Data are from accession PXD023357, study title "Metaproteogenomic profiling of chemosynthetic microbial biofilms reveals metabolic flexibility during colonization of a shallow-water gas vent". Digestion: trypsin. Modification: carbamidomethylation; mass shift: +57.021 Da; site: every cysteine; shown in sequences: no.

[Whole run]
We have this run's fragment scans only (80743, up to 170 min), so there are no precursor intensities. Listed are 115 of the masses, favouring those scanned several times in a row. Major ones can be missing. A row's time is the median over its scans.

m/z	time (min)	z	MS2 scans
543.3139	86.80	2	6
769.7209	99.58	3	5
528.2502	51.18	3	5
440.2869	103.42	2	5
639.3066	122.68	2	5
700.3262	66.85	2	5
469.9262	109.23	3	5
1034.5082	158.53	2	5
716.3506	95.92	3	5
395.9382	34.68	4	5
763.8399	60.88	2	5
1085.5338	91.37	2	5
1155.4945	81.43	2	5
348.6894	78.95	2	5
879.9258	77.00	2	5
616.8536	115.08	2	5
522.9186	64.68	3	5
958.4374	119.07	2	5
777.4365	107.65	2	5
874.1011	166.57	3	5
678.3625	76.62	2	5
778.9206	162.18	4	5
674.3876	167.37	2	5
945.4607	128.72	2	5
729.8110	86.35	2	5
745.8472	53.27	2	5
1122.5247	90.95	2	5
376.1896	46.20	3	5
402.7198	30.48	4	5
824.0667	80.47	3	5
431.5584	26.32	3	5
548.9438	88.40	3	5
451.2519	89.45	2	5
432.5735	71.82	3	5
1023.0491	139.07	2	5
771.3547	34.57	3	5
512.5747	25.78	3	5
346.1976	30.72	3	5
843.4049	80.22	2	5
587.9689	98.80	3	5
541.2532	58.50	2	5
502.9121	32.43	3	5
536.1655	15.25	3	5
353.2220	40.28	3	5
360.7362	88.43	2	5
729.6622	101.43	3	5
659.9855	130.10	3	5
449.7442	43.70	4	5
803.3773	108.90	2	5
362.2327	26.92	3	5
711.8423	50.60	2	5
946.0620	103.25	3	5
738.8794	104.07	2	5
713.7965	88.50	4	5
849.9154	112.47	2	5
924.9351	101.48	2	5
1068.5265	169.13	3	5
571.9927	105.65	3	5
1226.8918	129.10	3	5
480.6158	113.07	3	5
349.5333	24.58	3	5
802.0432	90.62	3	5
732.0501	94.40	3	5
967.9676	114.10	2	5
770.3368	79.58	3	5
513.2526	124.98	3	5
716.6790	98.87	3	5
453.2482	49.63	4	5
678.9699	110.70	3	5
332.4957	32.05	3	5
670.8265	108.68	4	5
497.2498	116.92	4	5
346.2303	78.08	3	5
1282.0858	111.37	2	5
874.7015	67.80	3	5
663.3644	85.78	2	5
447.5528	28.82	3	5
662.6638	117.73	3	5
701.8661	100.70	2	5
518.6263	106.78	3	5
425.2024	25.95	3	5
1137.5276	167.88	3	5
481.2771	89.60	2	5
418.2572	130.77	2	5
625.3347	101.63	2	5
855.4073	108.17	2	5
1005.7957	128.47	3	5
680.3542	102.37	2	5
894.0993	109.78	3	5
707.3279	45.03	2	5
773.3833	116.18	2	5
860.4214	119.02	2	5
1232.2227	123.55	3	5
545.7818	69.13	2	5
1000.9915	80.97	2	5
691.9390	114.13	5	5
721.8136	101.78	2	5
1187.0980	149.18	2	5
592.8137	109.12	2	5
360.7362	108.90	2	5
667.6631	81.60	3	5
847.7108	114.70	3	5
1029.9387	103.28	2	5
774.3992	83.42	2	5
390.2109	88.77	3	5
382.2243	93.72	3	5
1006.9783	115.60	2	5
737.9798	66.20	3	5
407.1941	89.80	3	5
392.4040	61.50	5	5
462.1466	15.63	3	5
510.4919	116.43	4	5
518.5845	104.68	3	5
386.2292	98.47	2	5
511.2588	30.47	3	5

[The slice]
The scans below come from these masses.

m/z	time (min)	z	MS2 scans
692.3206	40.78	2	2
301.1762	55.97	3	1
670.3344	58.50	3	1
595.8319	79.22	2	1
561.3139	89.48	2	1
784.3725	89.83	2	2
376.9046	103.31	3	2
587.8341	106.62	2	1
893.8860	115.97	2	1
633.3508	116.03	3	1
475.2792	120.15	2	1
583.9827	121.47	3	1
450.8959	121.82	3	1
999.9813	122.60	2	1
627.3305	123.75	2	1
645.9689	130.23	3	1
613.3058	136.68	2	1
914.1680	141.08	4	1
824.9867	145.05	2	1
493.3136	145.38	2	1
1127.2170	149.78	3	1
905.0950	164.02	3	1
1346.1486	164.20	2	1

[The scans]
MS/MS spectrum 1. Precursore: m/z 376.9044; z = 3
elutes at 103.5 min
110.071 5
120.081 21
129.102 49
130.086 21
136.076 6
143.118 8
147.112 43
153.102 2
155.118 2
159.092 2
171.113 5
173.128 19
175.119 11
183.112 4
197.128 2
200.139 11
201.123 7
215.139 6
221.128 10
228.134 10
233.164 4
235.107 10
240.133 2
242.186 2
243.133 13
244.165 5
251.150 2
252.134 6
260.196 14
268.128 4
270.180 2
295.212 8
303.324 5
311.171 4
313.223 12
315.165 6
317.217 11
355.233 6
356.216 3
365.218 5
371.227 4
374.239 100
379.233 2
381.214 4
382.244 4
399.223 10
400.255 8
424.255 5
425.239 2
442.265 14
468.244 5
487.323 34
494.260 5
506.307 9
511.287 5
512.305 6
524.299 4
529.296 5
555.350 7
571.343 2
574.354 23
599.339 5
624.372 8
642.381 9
Likeliest peptide: AKLELSLGGIK
Estimated confidence: 99%
Fragment annotation: 129.102 = y1-H2O, 130.086 = y1-NH3, 143.118 = int. LG-CO, 147.112 = y1, 171.113 = int. LG, 173.128 = int. LS-CO, 183.112 = b2-NH3, 200.139 = b2, 201.123 = int. LS, 215.139 = int. LE-CO, 228.134 = int. LGG, 242.186 = y2-H2O, 243.133 = int. LE, 244.165 = y5²⁺, 260.196 = y2, 295.212 = b3-H2O, 313.223 = b3, 315.165 = int. SLGG, 317.217 = y3, 356.216 = int. LEL, 371.227 = p-NH3³⁺, 374.239 = y4, 424.255 = b4-H2O, 425.239 = b4-NH3, 442.265 = b4, 487.323 = y5, 555.350 = b5, 574.354 = y6, 624.372 = b6-H2O, 642.381 = b6

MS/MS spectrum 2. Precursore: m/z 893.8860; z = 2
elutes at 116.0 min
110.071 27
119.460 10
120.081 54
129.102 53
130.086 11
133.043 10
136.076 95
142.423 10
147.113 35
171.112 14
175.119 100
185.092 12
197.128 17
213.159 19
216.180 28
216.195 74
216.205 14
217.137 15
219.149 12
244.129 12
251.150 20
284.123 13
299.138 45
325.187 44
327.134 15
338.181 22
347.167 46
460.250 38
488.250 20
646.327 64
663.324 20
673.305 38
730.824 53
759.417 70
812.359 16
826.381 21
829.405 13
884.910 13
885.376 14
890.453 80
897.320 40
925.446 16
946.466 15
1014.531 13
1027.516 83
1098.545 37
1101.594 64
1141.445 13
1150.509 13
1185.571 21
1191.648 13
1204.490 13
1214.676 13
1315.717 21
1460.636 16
Likeliest peptide: YYDCSAHMLWIGDR
Estimated confidence: 99%
Fragment annotation: 110.071 = imm. H, 133.043 = imm. C(cam), 136.076 = imm. Y, 171.112 = int. IG, 175.119 = y1, 299.138 = a2, 327.134 = b2, 347.167 = y3, 460.250 = y4, 646.327 = y5, 673.305 = y11²⁺, 730.824 = y12²⁺, 759.417 = y6, 812.359 = y13²⁺, 885.376 = p-NH3²⁺, 890.453 = y7, 897.320 = b7, 1027.516 = y8, 1098.545 = y9, 1141.445 = b9, 1185.571 = y10, 1460.636 = y12

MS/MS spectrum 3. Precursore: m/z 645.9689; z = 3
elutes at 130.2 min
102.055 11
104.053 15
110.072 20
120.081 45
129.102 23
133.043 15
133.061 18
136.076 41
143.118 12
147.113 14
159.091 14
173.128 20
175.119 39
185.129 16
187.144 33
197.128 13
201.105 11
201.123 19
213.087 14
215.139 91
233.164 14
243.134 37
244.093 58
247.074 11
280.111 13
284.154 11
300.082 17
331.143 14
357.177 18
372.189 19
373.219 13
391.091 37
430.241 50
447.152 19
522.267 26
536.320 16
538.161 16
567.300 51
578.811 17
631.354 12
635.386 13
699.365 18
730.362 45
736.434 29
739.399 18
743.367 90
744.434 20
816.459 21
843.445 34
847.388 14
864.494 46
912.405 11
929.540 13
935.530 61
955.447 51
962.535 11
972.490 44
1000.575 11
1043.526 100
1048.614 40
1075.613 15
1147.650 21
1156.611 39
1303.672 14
Likeliest peptide: IEEDCFVAELYHGPTR
Estimated confidence: 99%
Fragment annotation: 102.055 = imm. E, 110.072 = imm. H, 120.081 = imm. F, 133.043 = imm. C(cam), 136.076 = imm. Y, 175.119 = y1, 215.139 = a2, 243.134 = b2, 284.154 = y5²⁺, 373.219 = y3, 430.241 = y4, 522.267 = y9²⁺, 567.300 = y5, 730.362 = y6, 843.445 = y7, 847.388 = y14²⁺, 972.490 = y8, 1043.526 = y9

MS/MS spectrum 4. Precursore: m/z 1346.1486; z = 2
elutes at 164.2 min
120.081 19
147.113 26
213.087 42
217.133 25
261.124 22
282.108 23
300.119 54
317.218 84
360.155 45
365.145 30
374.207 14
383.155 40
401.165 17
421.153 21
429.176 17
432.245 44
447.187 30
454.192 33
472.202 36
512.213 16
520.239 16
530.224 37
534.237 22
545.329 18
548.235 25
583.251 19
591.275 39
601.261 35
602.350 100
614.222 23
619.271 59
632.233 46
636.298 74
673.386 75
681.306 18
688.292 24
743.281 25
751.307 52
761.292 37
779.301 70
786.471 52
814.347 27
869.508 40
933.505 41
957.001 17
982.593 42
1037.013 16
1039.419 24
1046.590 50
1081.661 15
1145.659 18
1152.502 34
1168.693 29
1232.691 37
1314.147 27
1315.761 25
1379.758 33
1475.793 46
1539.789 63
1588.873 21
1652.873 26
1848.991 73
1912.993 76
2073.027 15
Likeliest peptide: FPDSTACPYLCFSVLM(+15.99)LAGLDGIK
Estimated confidence: 99%
Fragment annotation: 120.081 = imm. F, 147.113 = y1, 213.087 = int. PD, 217.133 = a2, 261.124 = int. PY, 282.108 = int. PDS-H2O, 300.119 = int. PDS, 317.218 = y3, 360.155 = b3, 374.207 = int. PYL, 401.165 = int. PDST, 421.153 = int. CPY, 429.176 = b4-H2O, 432.245 = y4, 447.187 = b4, 472.202 = int. PDSTA, 520.239 = a5, 530.224 = b5-H2O, 534.237 = int. CPYL, 545.329 = y5, 548.235 = b5, 591.275 = a6, 601.261 = b6-H2O, 602.350 = y6, 619.271 = b6, 632.233 = int. PDSTAC, 673.386 = y7, 681.306 = int. PYLCF, 751.307 = a7, 761.292 = b7-H2O, 779.301 = b7, 786.471 = y8, 869.508 = y9-CH4SO, 933.505 = y9, 957.001 = y17²⁺, 982.593 = y10-CH4SO, 1037.013 = y18²⁺, 1039.419 = b9, 1046.590 = y10, 1081.661 = y11-CH4SO, 1145.659 = y11, 1152.502 = b10, 1168.693 = y12-CH4SO, 1232.691 = y12, 1314.147 = p-CH4SO²⁺, 1315.761 = y13-CH4SO, 1379.758 = y13, 1475.793 = y14-CH4SO, 1539.789 = y14, 1588.873 = y15-CH4SO, 1652.873 = y15, 1848.991 = y17-CH4SO, 1912.993 = y17, 2073.027 = y18

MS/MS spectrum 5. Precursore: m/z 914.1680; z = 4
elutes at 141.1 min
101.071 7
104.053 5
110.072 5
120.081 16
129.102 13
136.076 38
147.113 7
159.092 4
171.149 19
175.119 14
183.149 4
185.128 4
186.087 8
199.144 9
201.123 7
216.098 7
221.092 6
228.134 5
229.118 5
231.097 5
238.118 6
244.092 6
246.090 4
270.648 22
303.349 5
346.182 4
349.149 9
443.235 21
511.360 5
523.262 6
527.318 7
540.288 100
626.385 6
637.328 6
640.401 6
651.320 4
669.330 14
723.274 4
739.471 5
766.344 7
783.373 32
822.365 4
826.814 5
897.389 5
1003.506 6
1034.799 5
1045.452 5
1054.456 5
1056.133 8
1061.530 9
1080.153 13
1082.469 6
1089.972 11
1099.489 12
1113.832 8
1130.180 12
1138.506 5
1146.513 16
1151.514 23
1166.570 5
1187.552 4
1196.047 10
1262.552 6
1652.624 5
Likeliest peptide: EGNDFYYEMEESGVLDKVALVYGQMNEPPGNR as its M+3 isotope
Estimated confidence: 85%
Fragment annotation: 101.071 = imm. Q, 104.053 = imm. M, 120.081 = imm. F, 136.076 = imm. Y, 175.119 = y1, 185.128 = int. AL, 186.087 = int. GQ, 201.123 = int. LD-CO, 216.098 = int. NE-CO, 221.092 = int. YG, 229.118 = int. LD, 244.092 = int. NE, 246.090 = int. MN, 270.648 = y5²⁺, 346.182 = y3, 349.149 = int. YGQ, 443.235 = y4, 523.262 = y5-NH3, 540.288 = y5, 651.320 = y6-H2O, 669.330 = y6, 766.344 = y7-NH3, 783.373 = y7, 897.389 = y8-NH3, 1082.469 = y10-NH3, 1099.489 = y10, 1262.552 = y11

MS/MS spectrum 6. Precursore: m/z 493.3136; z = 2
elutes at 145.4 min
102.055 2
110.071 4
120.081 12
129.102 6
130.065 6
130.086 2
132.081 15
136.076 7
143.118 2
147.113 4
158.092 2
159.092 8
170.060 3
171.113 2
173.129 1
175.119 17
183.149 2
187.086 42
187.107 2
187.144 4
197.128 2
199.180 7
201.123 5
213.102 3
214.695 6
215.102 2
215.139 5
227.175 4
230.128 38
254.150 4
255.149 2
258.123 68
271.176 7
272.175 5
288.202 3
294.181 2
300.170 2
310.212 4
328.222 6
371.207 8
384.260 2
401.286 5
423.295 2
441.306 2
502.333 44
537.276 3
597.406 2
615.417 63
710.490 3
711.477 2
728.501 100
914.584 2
Likeliest peptide: AWLITILR
Estimated confidence: 99%
Fragment annotation: 158.092 = y1-NH3, 159.092 = imm. W, 175.119 = y1, 187.144 = int. IT-CO, 197.128 = int. IT-H2O, 199.180 = int. LI-CO, 215.139 = int. IT, 227.175 = int. LI, 230.128 = a2, 258.123 = b2, 271.176 = y2-NH3, 272.175 = int. WL-CO, 288.202 = y2, 300.170 = int. WL, 310.212 = int. LIT-H2O, 328.222 = int. LIT, 371.207 = b3, 384.260 = y3-NH3, 401.286 = y3, 441.306 = int. LITI, 502.333 = y4, 597.406 = y5-H2O, 615.417 = y5, 710.490 = y6-H2O, 711.477 = y6-NH3, 728.501 = y6, 914.584 = y7

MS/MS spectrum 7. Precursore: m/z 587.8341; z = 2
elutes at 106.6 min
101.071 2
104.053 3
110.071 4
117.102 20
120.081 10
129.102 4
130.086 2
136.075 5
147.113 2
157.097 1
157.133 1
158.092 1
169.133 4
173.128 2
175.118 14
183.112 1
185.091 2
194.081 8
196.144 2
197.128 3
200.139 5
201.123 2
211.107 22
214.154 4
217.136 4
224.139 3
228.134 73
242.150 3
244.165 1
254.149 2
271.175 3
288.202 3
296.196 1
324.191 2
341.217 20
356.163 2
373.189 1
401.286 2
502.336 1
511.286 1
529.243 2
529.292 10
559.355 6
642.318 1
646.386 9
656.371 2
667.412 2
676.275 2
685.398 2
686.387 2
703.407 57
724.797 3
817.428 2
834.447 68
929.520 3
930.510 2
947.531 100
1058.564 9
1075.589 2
Likeliest peptide: VQLMGSGTILR
Estimated confidence: 99%
Fragment annotation: 101.071 = imm. Q, 104.053 = imm. M, 158.092 = y1-NH3, 175.118 = y1, 200.139 = a2, 211.107 = b2-NH3, 214.154 = int. QL-CO, 228.134 = b2, 242.150 = int. QL, 271.175 = y2-NH3, 288.202 = y2, 324.191 = b3-NH3, 341.217 = b3, 373.189 = int. QLM, 401.286 = y3, 502.336 = y4, 529.292 = y10-H2O²⁺, 559.355 = y5, 646.386 = y6, 685.398 = y7-H2O, 686.387 = y7-NH3, 703.407 = y7, 817.428 = y8-NH3, 834.447 = y8, 929.520 = y9-H2O, 930.510 = y9-NH3, 947.531 = y9, 1058.564 = y10-NH3, 1075.589 = y10

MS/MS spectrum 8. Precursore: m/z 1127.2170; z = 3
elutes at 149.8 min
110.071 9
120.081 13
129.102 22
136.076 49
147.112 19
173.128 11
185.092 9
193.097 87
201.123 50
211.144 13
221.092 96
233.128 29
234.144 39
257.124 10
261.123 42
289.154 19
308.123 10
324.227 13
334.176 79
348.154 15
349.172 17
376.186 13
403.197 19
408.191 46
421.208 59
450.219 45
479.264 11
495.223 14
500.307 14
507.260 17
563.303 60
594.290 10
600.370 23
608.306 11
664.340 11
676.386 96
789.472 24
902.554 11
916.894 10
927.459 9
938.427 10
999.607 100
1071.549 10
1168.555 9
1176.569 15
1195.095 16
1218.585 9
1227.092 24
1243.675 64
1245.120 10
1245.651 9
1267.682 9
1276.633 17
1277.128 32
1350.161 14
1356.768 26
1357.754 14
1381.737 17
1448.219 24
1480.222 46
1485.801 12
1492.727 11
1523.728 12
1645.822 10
Likeliest peptide: unidentified

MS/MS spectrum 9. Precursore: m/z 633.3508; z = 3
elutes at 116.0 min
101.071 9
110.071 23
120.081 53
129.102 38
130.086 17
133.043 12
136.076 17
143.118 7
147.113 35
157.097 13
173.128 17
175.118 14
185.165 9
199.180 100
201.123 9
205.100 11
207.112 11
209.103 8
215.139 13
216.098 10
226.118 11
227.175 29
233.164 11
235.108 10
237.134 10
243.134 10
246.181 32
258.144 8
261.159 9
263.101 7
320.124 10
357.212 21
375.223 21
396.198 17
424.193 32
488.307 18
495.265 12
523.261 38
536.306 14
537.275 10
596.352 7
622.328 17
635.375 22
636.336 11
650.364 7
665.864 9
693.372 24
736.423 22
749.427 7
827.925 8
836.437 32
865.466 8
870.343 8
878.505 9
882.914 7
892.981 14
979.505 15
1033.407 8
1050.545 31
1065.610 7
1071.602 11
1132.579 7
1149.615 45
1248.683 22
Likeliest peptide: ILTNAHVVANETFIEVK
Estimated confidence: 99%
Fragment annotation: 110.071 = imm. H, 120.081 = imm. F, 129.102 = y1-H2O, 130.086 = y1-NH3, 147.113 = y1, 199.180 = a2, 209.103 = int. AH, 215.139 = int. LT, 216.098 = int. TN, 227.175 = b2, 233.164 = int. FI-CO, 237.134 = int. HV, 243.134 = int. IE, 246.181 = y2, 261.159 = int. FI, 357.212 = y3-H2O, 375.223 = y3, 424.193 = int. TNAH, 488.307 = y4, 635.375 = y5, 650.364 = b6, 693.372 = y12²⁺, 736.423 = y6, 749.427 = b7, 827.925 = y15-NH3²⁺, 836.437 = y15²⁺, 865.466 = y7, 892.981 = y16²⁺, 979.505 = y8, 1050.545 = y9, 1132.579 = y10-NH3, 1149.615 = y10, 1248.683 = y11

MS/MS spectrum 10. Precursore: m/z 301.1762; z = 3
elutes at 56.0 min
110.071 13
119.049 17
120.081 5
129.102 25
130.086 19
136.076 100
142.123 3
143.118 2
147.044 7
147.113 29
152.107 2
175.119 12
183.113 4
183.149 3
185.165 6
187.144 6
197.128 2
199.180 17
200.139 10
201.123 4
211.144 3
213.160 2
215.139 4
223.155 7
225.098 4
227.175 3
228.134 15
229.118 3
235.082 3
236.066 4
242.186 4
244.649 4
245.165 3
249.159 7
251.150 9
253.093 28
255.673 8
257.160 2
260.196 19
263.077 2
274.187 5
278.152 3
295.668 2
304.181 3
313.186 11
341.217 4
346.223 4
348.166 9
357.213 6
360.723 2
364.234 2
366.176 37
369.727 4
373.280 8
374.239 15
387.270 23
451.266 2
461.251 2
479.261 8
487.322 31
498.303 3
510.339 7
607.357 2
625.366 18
Likeliest peptide: YIDHILK
Estimated confidence: 50%
Close rivals: YIDHLLK (confidence 50%)
The sequence fits with Ile and with Leu.
Fragment annotation (first sequence): 110.071 = imm. H, 129.102 = y1-H2O, 130.086 = y1-NH3, 136.076 = imm. Y, 147.113 = y1, 187.144 = y3²⁺, 199.180 = int. IL-CO, 201.123 = int. ID-CO, 223.155 = int. HI-CO, 225.098 = int. DH-CO, 227.175 = int. IL, 229.118 = int. ID, 242.186 = y2-H2O, 249.159 = a2, 251.150 = int. HI, 253.093 = int. DH, 255.673 = y4²⁺, 260.196 = y2, 304.181 = y5-H2O²⁺, 313.186 = y5²⁺, 360.723 = y6-H2O²⁺, 364.234 = int. HIL, 366.176 = int. IDH, 369.727 = y6²⁺, 373.280 = y3, 479.261 = int. IDHI, 510.339 = y4, 607.357 = y5-H2O, 625.366 = y5

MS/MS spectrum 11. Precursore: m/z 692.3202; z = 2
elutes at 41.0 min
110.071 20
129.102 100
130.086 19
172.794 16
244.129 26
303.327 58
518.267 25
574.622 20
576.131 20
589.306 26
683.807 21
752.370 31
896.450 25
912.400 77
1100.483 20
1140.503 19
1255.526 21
Likeliest peptide: KDDICYATQNR
Estimated confidence: 99%
Fragment annotation: 244.129 = b2, 518.267 = y4, 589.306 = y5, 683.807 = p-NH3²⁺, 752.370 = y6, 912.400 = y7, 1140.503 = y9, 1255.526 = y10

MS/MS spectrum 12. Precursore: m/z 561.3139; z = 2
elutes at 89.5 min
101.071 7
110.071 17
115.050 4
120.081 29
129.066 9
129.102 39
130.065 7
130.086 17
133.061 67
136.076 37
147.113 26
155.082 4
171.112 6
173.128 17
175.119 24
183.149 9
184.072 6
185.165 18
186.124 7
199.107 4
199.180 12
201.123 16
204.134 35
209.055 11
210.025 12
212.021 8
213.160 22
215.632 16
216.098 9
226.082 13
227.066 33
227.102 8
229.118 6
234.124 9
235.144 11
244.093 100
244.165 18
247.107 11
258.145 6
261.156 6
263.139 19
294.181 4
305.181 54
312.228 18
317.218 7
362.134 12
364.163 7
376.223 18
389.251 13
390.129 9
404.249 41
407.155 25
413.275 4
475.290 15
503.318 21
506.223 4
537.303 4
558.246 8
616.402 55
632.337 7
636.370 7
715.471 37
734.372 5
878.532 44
Likeliest peptide: DQYVLVVTGK
Estimated confidence: 99%
Fragment annotation: 101.071 = imm. Q, 129.102 = y1-H2O, 130.086 = y1-NH3, 136.076 = imm. Y, 147.113 = y1, 173.128 = int. VT-CO, 185.165 = int. VL-CO, 186.124 = y2-H2O, 201.123 = int. VT, 204.134 = y2, 213.160 = int. VL, 216.098 = a2, 226.082 = b2-H2O, 227.066 = b2-NH3, 235.144 = int. YV-CO, 244.093 = b2, 258.145 = int. VTG, 263.139 = int. YV, 305.181 = y3, 312.228 = int. VLV, 376.223 = int. YVL, 390.129 = b3-NH3, 404.249 = y4, 407.155 = b3, 413.275 = int. LVVT, 475.290 = int. YVLV, 503.318 = y5, 506.223 = b4, 616.402 = y6, 715.471 = y7, 878.532 = y8

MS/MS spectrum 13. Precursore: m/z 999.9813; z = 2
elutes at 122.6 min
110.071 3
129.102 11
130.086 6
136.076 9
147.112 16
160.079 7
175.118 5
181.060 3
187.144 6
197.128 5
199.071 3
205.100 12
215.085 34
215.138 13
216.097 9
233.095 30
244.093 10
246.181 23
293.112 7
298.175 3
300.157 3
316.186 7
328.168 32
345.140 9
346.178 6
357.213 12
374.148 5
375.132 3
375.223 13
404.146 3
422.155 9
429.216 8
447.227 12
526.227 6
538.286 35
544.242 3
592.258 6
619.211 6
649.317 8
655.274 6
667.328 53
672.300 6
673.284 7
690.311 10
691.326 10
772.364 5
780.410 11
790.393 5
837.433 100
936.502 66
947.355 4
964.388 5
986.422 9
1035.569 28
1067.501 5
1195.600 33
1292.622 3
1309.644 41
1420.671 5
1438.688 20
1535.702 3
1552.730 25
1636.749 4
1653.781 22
Likeliest peptide: MTITNENCVVGIEYEVK
Estimated confidence: 99%
Fragment annotation: 129.102 = y1-H2O, 130.086 = y1-NH3, 136.076 = imm. Y, 147.112 = y1, 187.144 = int. TI-CO, 197.128 = int. TI-H2O, 205.100 = a2, 215.085 = b2-H2O, 215.138 = int. TI, 216.097 = int. TN, 233.095 = b2, 244.093 = int. NE, 246.181 = y2, 293.112 = int. EY, 298.175 = int. TIT-H2O, 300.157 = int. GIE, 316.186 = int. TIT, 328.168 = b3-H2O, 345.140 = int. TNE, 346.178 = b3, 357.213 = y3-H2O, 374.148 = int. NCV, 375.223 = y3, 404.146 = int. EYE-H2O, 422.155 = int. EYE, 429.216 = b4-H2O, 447.227 = b4, 538.286 = y4, 544.242 = b5-NH3, 649.317 = y5-H2O, 667.328 = y5, 672.300 = b6-H2O, 673.284 = b6-NH3, 690.311 = b6, 780.410 = y6, 837.433 = y7, 936.502 = y8, 947.355 = b8-NH3, 964.388 = b8, 1035.569 = y9, 1195.600 = y10, 1292.622 = y11-NH3, 1309.644 = y11, 1420.671 = y12-H2O, 1438.688 = y12, 1535.702 = y13-NH3, 1552.730 = y13, 1636.749 = y14-NH3, 1653.781 = y14

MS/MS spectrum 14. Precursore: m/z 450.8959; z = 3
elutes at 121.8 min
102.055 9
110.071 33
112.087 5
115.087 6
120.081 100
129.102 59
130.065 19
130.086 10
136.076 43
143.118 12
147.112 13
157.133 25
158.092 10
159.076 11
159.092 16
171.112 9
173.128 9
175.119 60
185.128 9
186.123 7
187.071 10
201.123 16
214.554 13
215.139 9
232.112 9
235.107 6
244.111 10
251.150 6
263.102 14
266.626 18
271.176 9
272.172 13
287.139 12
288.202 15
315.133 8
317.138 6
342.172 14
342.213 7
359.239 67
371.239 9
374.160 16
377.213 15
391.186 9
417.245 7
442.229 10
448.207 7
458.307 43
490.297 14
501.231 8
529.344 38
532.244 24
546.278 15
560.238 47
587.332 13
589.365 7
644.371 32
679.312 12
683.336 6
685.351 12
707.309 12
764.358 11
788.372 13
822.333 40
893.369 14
Likeliest peptide: RCGWFDAVALR
Estimated confidence: 99%
Fragment annotation: 112.087 = imm. R-NH3, 120.081 = imm. F, 143.118 = int. AV-CO, 157.133 = int. AL-CO, 158.092 = y1-NH3, 159.076 = int. DA-CO, 159.092 = imm. W, 171.112 = int. AV, 175.119 = y1, 185.128 = int. AL, 187.071 = int. DA, 235.107 = int. FD-CO, 263.102 = int. FD, 271.176 = y2-NH3, 288.202 = y2, 317.138 = b2, 342.213 = y3-NH3, 359.239 = y3, 374.160 = b3, 458.307 = y4, 529.344 = y5, 532.244 = b9²⁺, 560.238 = b4, 644.371 = y6, 679.312 = a5, 707.309 = b5, 822.333 = b6, 893.369 = b7
Probably mixed in: KPFDFEVLTTR, 3+, precursor 451.58. Ions: 377.213 = y3, 490.297 = y4, 589.365 = y5, 764.358 = b6

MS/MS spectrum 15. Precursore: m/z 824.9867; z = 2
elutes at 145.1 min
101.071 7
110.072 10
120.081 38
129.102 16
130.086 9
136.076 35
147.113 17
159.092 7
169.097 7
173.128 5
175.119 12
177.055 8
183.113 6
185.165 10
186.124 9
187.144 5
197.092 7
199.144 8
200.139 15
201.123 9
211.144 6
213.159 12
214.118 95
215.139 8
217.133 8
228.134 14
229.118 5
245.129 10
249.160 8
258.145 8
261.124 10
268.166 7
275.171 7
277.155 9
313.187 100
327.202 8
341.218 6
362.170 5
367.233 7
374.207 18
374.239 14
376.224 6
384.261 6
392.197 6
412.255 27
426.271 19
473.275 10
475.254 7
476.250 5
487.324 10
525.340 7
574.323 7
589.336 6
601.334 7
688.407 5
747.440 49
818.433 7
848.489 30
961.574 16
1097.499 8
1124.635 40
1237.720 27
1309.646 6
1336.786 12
Likeliest peptide: VNVVIYITPYIVQK
Estimated confidence: 99%
Fragment annotation: 101.071 = imm. Q, 129.102 = y1-H2O, 130.086 = y1-NH3, 136.076 = imm. Y, 147.113 = y1, 185.165 = int. VI-CO, 186.124 = a2, 187.144 = int. IT-CO, 197.092 = b2-NH3, 199.144 = int. VV, 200.139 = int. VQ-CO, 213.159 = int. VI, 214.118 = b2, 215.139 = int. IT, 228.134 = int. VQ, 249.160 = int. IY-CO, 258.145 = y2-NH3, 261.124 = int. PY, 275.171 = y2, 277.155 = int. IY, 313.187 = b3, 341.218 = int. IVQ, 362.170 = int. TPY, 374.207 = int. PYI, 374.239 = y3, 376.224 = int. VIY, 384.261 = a4, 412.255 = b4, 426.271 = int. NVVI, 473.275 = int. PYIV, 475.254 = int. YITP, 487.324 = y4, 525.340 = b5, 601.334 = int. PYIVQ, 688.407 = b6, 747.440 = y6, 848.489 = y7, 961.574 = y8, 1124.635 = y9, 1237.720 = y10, 1336.786 = y11

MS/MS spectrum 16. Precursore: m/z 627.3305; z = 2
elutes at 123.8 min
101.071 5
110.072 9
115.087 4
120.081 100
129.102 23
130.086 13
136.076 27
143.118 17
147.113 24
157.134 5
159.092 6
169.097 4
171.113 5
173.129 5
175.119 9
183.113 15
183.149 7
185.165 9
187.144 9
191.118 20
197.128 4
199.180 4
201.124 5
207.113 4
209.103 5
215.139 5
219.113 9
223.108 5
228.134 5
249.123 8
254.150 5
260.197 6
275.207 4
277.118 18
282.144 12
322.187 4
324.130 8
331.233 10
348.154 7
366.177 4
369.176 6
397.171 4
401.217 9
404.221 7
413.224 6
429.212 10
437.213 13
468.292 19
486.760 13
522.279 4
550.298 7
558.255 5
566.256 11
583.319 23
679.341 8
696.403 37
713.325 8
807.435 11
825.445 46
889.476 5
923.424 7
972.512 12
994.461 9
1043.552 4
Likeliest peptide: (-17.03)-QVAFEIDHAIK
Estimated confidence: 99%
Fragment annotation: 101.071 = imm. Q, 110.072 = imm. H, 120.081 = imm. F, 129.102 = y1-H2O, 130.086 = y1-NH3, 143.118 = int. VA-CO, 147.113 = y1, 171.113 = int. VA, 183.113 = a2, 191.118 = int. AF-CO, 209.103 = int. HA, 219.113 = int. AF, 249.123 = int. FE-CO, 254.150 = a3, 260.197 = y2, 277.118 = int. FE, 282.144 = b3, 322.187 = int. HAI, 324.130 = int. DHA, 331.233 = y3, 348.154 = int. AFE, 366.177 = int. IDH, 401.217 = a4, 404.221 = y7-H2O²⁺, 413.224 = y7²⁺, 429.212 = b4, 437.213 = int. IDHA, 468.292 = y4, 486.760 = y8²⁺, 522.279 = y9²⁺, 558.255 = b5, 583.319 = y5, 696.403 = y6, 807.435 = y7-H2O, 825.445 = y7, 923.424 = b8, 972.512 = y8, 994.461 = b9, 1043.552 = y9

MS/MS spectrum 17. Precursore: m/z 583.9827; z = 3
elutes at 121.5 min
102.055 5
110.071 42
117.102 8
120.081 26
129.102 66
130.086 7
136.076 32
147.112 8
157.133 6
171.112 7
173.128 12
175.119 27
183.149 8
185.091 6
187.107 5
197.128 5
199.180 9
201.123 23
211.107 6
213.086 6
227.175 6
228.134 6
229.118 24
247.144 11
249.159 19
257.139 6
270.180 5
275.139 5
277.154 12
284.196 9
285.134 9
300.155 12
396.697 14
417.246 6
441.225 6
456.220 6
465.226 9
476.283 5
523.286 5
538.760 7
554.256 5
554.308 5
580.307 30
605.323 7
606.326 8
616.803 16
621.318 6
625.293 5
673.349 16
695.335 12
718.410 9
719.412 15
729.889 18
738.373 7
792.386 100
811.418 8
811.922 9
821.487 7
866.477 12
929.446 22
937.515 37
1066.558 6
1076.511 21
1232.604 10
Likeliest peptide: KYLLGVFHPDYIER
Estimated confidence: 99%
Fragment annotation: 102.055 = imm. E, 110.071 = imm. H, 120.081 = imm. F, 136.076 = imm. Y, 171.112 = int. LG, 175.119 = y1, 185.091 = int. PD-CO, 199.180 = int. LL-CO, 213.086 = int. PD, 227.175 = int. LL, 247.144 = int. VF, 249.159 = int. YL-CO, 257.139 = int. FH-CO, 270.180 = int. LGV, 275.139 = b2-NH3, 277.154 = int. YL, 284.196 = int. LLG, 285.134 = int. FH, 396.697 = y6²⁺, 417.246 = y3, 441.225 = int. GVFH, 456.220 = y7-H2O²⁺, 465.226 = y7²⁺, 538.760 = y8²⁺, 580.307 = y4, 616.803 = y10²⁺, 673.349 = y11²⁺, 695.335 = y5, 729.889 = y12²⁺, 792.386 = y6, 811.418 = y13²⁺, 811.922 = y13²⁺ isotope, 821.487 = b7, 929.446 = y7, 1076.511 = y8, 1232.604 = y10

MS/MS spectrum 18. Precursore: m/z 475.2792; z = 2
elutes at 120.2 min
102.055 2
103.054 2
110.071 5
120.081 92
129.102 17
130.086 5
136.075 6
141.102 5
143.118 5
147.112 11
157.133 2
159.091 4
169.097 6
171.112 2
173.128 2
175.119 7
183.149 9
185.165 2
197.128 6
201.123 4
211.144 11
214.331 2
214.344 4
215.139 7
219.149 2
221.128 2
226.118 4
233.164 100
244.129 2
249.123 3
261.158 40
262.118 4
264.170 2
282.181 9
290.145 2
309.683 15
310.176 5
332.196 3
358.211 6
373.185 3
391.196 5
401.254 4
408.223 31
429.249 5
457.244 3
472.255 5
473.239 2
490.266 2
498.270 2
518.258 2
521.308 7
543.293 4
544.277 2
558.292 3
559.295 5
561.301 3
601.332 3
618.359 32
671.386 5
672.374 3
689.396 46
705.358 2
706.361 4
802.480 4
Likeliest peptide: FIAPIFNK
Estimated confidence: 50%
Close rivals: FIAPLFNK (confidence 50%)
The sequence fits with Ile and with Leu.
Fragment annotation (first sequence): 120.081 = imm. F, 129.102 = y1-H2O, 130.086 = y1-NH3, 141.102 = int. AP-CO, 147.112 = y1, 169.097 = int. AP, 183.149 = int. PI-CO, 211.144 = int. PI, 233.164 = a2, 244.129 = y2-NH3, 261.158 = b2, 262.118 = int. FN, 282.181 = int. IAP, 309.683 = y5²⁺, 332.196 = b3, 358.211 = int. PIF, 391.196 = y3-NH3, 401.254 = a4, 408.223 = y3, 429.249 = b4, 472.255 = int. PIFN, 521.308 = y4, 601.332 = y5-NH3, 618.359 = y5, 671.386 = b6-H2O, 672.374 = y6-NH3, 689.396 = b6, 802.480 = y7

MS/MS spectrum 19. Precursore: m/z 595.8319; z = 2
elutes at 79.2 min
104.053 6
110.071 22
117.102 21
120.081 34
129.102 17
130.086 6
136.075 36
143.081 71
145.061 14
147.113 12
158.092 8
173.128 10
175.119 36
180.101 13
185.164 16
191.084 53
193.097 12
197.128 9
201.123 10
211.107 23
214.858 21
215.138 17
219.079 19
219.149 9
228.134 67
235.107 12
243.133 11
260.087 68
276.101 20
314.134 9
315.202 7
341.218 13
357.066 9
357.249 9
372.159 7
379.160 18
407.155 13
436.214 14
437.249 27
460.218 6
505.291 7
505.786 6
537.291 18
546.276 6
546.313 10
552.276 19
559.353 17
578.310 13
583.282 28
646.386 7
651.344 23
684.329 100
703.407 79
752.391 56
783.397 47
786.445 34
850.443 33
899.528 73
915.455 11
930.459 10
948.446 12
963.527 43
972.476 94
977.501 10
Against scan 7, this peptide measures about 16.00 Da heavier. Recurring here: scan 7's b2, b3, y1, y5, y6 and y7. Moved by the same mass: scan 7's y8 to 850.443, y9 to 963.527.
Likeliest peptide: VQLM(+15.99)GSGTILR
Estimated confidence: 99%
Fragment annotation: 104.053 = imm. M, 158.092 = y1-NH3, 175.119 = y1, 211.107 = b2-NH3, 228.134 = b2, 341.218 = b3, 537.291 = y10-H2O²⁺, 559.353 = y5, 646.386 = y6, 703.407 = y7, 786.445 = y8-CH4SO, 850.443 = y8, 899.528 = y9-CH4SO, 963.527 = y9

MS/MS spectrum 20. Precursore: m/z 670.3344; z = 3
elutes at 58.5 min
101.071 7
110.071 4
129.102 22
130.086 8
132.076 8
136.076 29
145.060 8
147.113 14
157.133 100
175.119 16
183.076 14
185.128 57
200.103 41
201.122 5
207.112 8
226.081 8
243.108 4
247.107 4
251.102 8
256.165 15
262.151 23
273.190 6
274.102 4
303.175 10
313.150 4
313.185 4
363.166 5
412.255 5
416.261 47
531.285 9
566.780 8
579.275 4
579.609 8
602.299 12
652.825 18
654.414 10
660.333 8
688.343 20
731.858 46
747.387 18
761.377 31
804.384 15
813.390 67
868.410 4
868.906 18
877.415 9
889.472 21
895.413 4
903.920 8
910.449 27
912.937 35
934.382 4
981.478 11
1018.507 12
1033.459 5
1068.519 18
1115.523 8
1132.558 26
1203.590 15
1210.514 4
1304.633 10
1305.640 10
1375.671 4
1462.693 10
Likeliest peptide: AIAQYSATANEKTEDIGAR
Estimated confidence: 99%
Fragment annotation: 101.071 = imm. Q, 136.076 = imm. Y, 157.133 = a2, 175.119 = y1, 185.128 = b2, 200.103 = int. AQ, 251.102 = int. YS, 256.165 = b3, 303.175 = y3, 313.185 = int. IAQ, 363.166 = int. AQY, 416.261 = y4, 531.285 = y5, 566.780 = y10²⁺, 602.299 = y11²⁺, 652.825 = y12²⁺, 660.333 = y6, 688.343 = y13²⁺, 731.858 = y14²⁺, 761.377 = y7, 804.384 = y15-H2O²⁺, 813.390 = y15²⁺, 868.410 = y16-H2O²⁺, 868.906 = y16-NH3²⁺, 877.415 = y16²⁺, 889.472 = y8, 903.920 = y17-H2O²⁺, 912.937 = y17²⁺, 1018.507 = y9, 1115.523 = y10-NH3, 1132.558 = y10, 1203.590 = y11, 1304.633 = y12, 1305.640 = y12 isotope, 1375.671 = y13, 1462.693 = y14

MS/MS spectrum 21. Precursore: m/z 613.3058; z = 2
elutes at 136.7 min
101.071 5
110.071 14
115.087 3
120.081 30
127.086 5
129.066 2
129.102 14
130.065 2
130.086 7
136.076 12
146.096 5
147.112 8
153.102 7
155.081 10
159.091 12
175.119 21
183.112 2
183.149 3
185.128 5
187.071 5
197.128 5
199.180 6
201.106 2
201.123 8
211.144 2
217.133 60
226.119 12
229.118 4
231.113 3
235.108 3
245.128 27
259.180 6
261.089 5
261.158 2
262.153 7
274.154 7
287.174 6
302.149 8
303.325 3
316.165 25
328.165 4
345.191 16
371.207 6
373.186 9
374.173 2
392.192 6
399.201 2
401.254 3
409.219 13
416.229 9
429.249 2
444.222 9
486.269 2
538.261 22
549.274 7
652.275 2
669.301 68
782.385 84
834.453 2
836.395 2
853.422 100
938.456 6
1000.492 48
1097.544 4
Likeliest peptide: AGPFALMEFSR
Estimated confidence: 99%
Fragment annotation: 101.071 = a2, 120.081 = imm. F, 127.086 = int. GP-CO, 129.066 = b2, 155.081 = int. GP, 175.119 = y1, 185.128 = int. AL, 217.133 = int. PF-CO, 226.119 = b3, 235.108 = int. FS, 245.128 = int. PF, 261.089 = int. ME, 262.153 = y2, 302.149 = int. GPF, 316.165 = int. PFA, 345.191 = a4, 373.186 = b4, 374.173 = int. LME, 392.192 = y3-NH3, 409.219 = y3, 416.229 = a5, 429.249 = int. PFAL, 444.222 = b5, 538.261 = y4, 549.274 = y9²⁺, 652.275 = y5-NH3, 669.301 = y5, 782.385 = y6, 836.395 = y7-NH3, 853.422 = y7, 1000.492 = y8, 1097.544 = y9

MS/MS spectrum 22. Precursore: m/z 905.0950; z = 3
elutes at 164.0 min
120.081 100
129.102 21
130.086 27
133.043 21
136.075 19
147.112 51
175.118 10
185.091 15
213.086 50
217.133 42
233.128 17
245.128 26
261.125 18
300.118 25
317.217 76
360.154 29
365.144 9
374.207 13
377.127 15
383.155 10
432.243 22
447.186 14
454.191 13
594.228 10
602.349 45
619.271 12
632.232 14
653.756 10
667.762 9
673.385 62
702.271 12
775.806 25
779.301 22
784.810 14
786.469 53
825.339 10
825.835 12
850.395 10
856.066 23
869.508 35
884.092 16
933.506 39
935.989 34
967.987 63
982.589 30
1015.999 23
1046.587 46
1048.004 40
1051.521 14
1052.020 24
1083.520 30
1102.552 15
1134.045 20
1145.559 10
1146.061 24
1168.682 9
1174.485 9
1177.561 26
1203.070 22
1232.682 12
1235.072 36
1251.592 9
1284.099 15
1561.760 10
Likeliest peptide: no reliable match

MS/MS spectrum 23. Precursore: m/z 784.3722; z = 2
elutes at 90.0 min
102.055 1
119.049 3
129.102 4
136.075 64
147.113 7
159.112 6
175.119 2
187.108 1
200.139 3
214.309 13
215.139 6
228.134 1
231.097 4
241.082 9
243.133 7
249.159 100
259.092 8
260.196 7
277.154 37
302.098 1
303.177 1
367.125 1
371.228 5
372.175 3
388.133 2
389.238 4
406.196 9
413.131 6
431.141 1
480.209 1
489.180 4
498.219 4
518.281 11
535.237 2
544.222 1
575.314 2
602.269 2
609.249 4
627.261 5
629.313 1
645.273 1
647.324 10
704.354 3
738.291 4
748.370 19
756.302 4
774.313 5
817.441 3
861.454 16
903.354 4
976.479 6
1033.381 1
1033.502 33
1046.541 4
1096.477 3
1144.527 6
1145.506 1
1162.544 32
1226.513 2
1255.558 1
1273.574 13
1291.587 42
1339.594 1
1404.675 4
Likeliest peptide: no reliable match

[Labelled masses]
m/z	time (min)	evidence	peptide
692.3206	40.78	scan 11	KDDICYATQNR
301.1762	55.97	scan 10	YIDHILK (I or L uncertain)
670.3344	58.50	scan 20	AIAQYSATANEKTEDIGAR
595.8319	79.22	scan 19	VQLM(+15.99)GSGTILR
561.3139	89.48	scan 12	DQYVLVVTGK
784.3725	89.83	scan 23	unknown
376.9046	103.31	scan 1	AKLELSLGGIK
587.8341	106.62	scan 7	VQLMGSGTILR
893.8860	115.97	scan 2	YYDCSAHMLWIGDR
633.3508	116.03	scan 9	ILTNAHVVANETFIEVK
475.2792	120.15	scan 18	FIAPIFNK (I or L uncertain)
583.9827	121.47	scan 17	KYLLGVFHPDYIER
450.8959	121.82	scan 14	RCGWFDAVALR
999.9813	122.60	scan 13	MTITNENCVVGIEYEVK
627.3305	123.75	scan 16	(-17.03)-QVAFEIDHAIK
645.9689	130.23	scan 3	IEEDCFVAELYHGPTR
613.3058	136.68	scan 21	AGPFALMEFSR
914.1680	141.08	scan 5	EGNDFYYEMEESGVLDKVALVYGQMNEPPGNR as its M+3 isotope
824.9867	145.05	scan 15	VNVVIYITPYIVQK
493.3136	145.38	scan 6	AWLITILR
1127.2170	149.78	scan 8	unknown
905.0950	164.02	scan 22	unknown
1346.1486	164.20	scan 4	FPDSTACPYLCFSVLM(+15.99)LAGLDGIK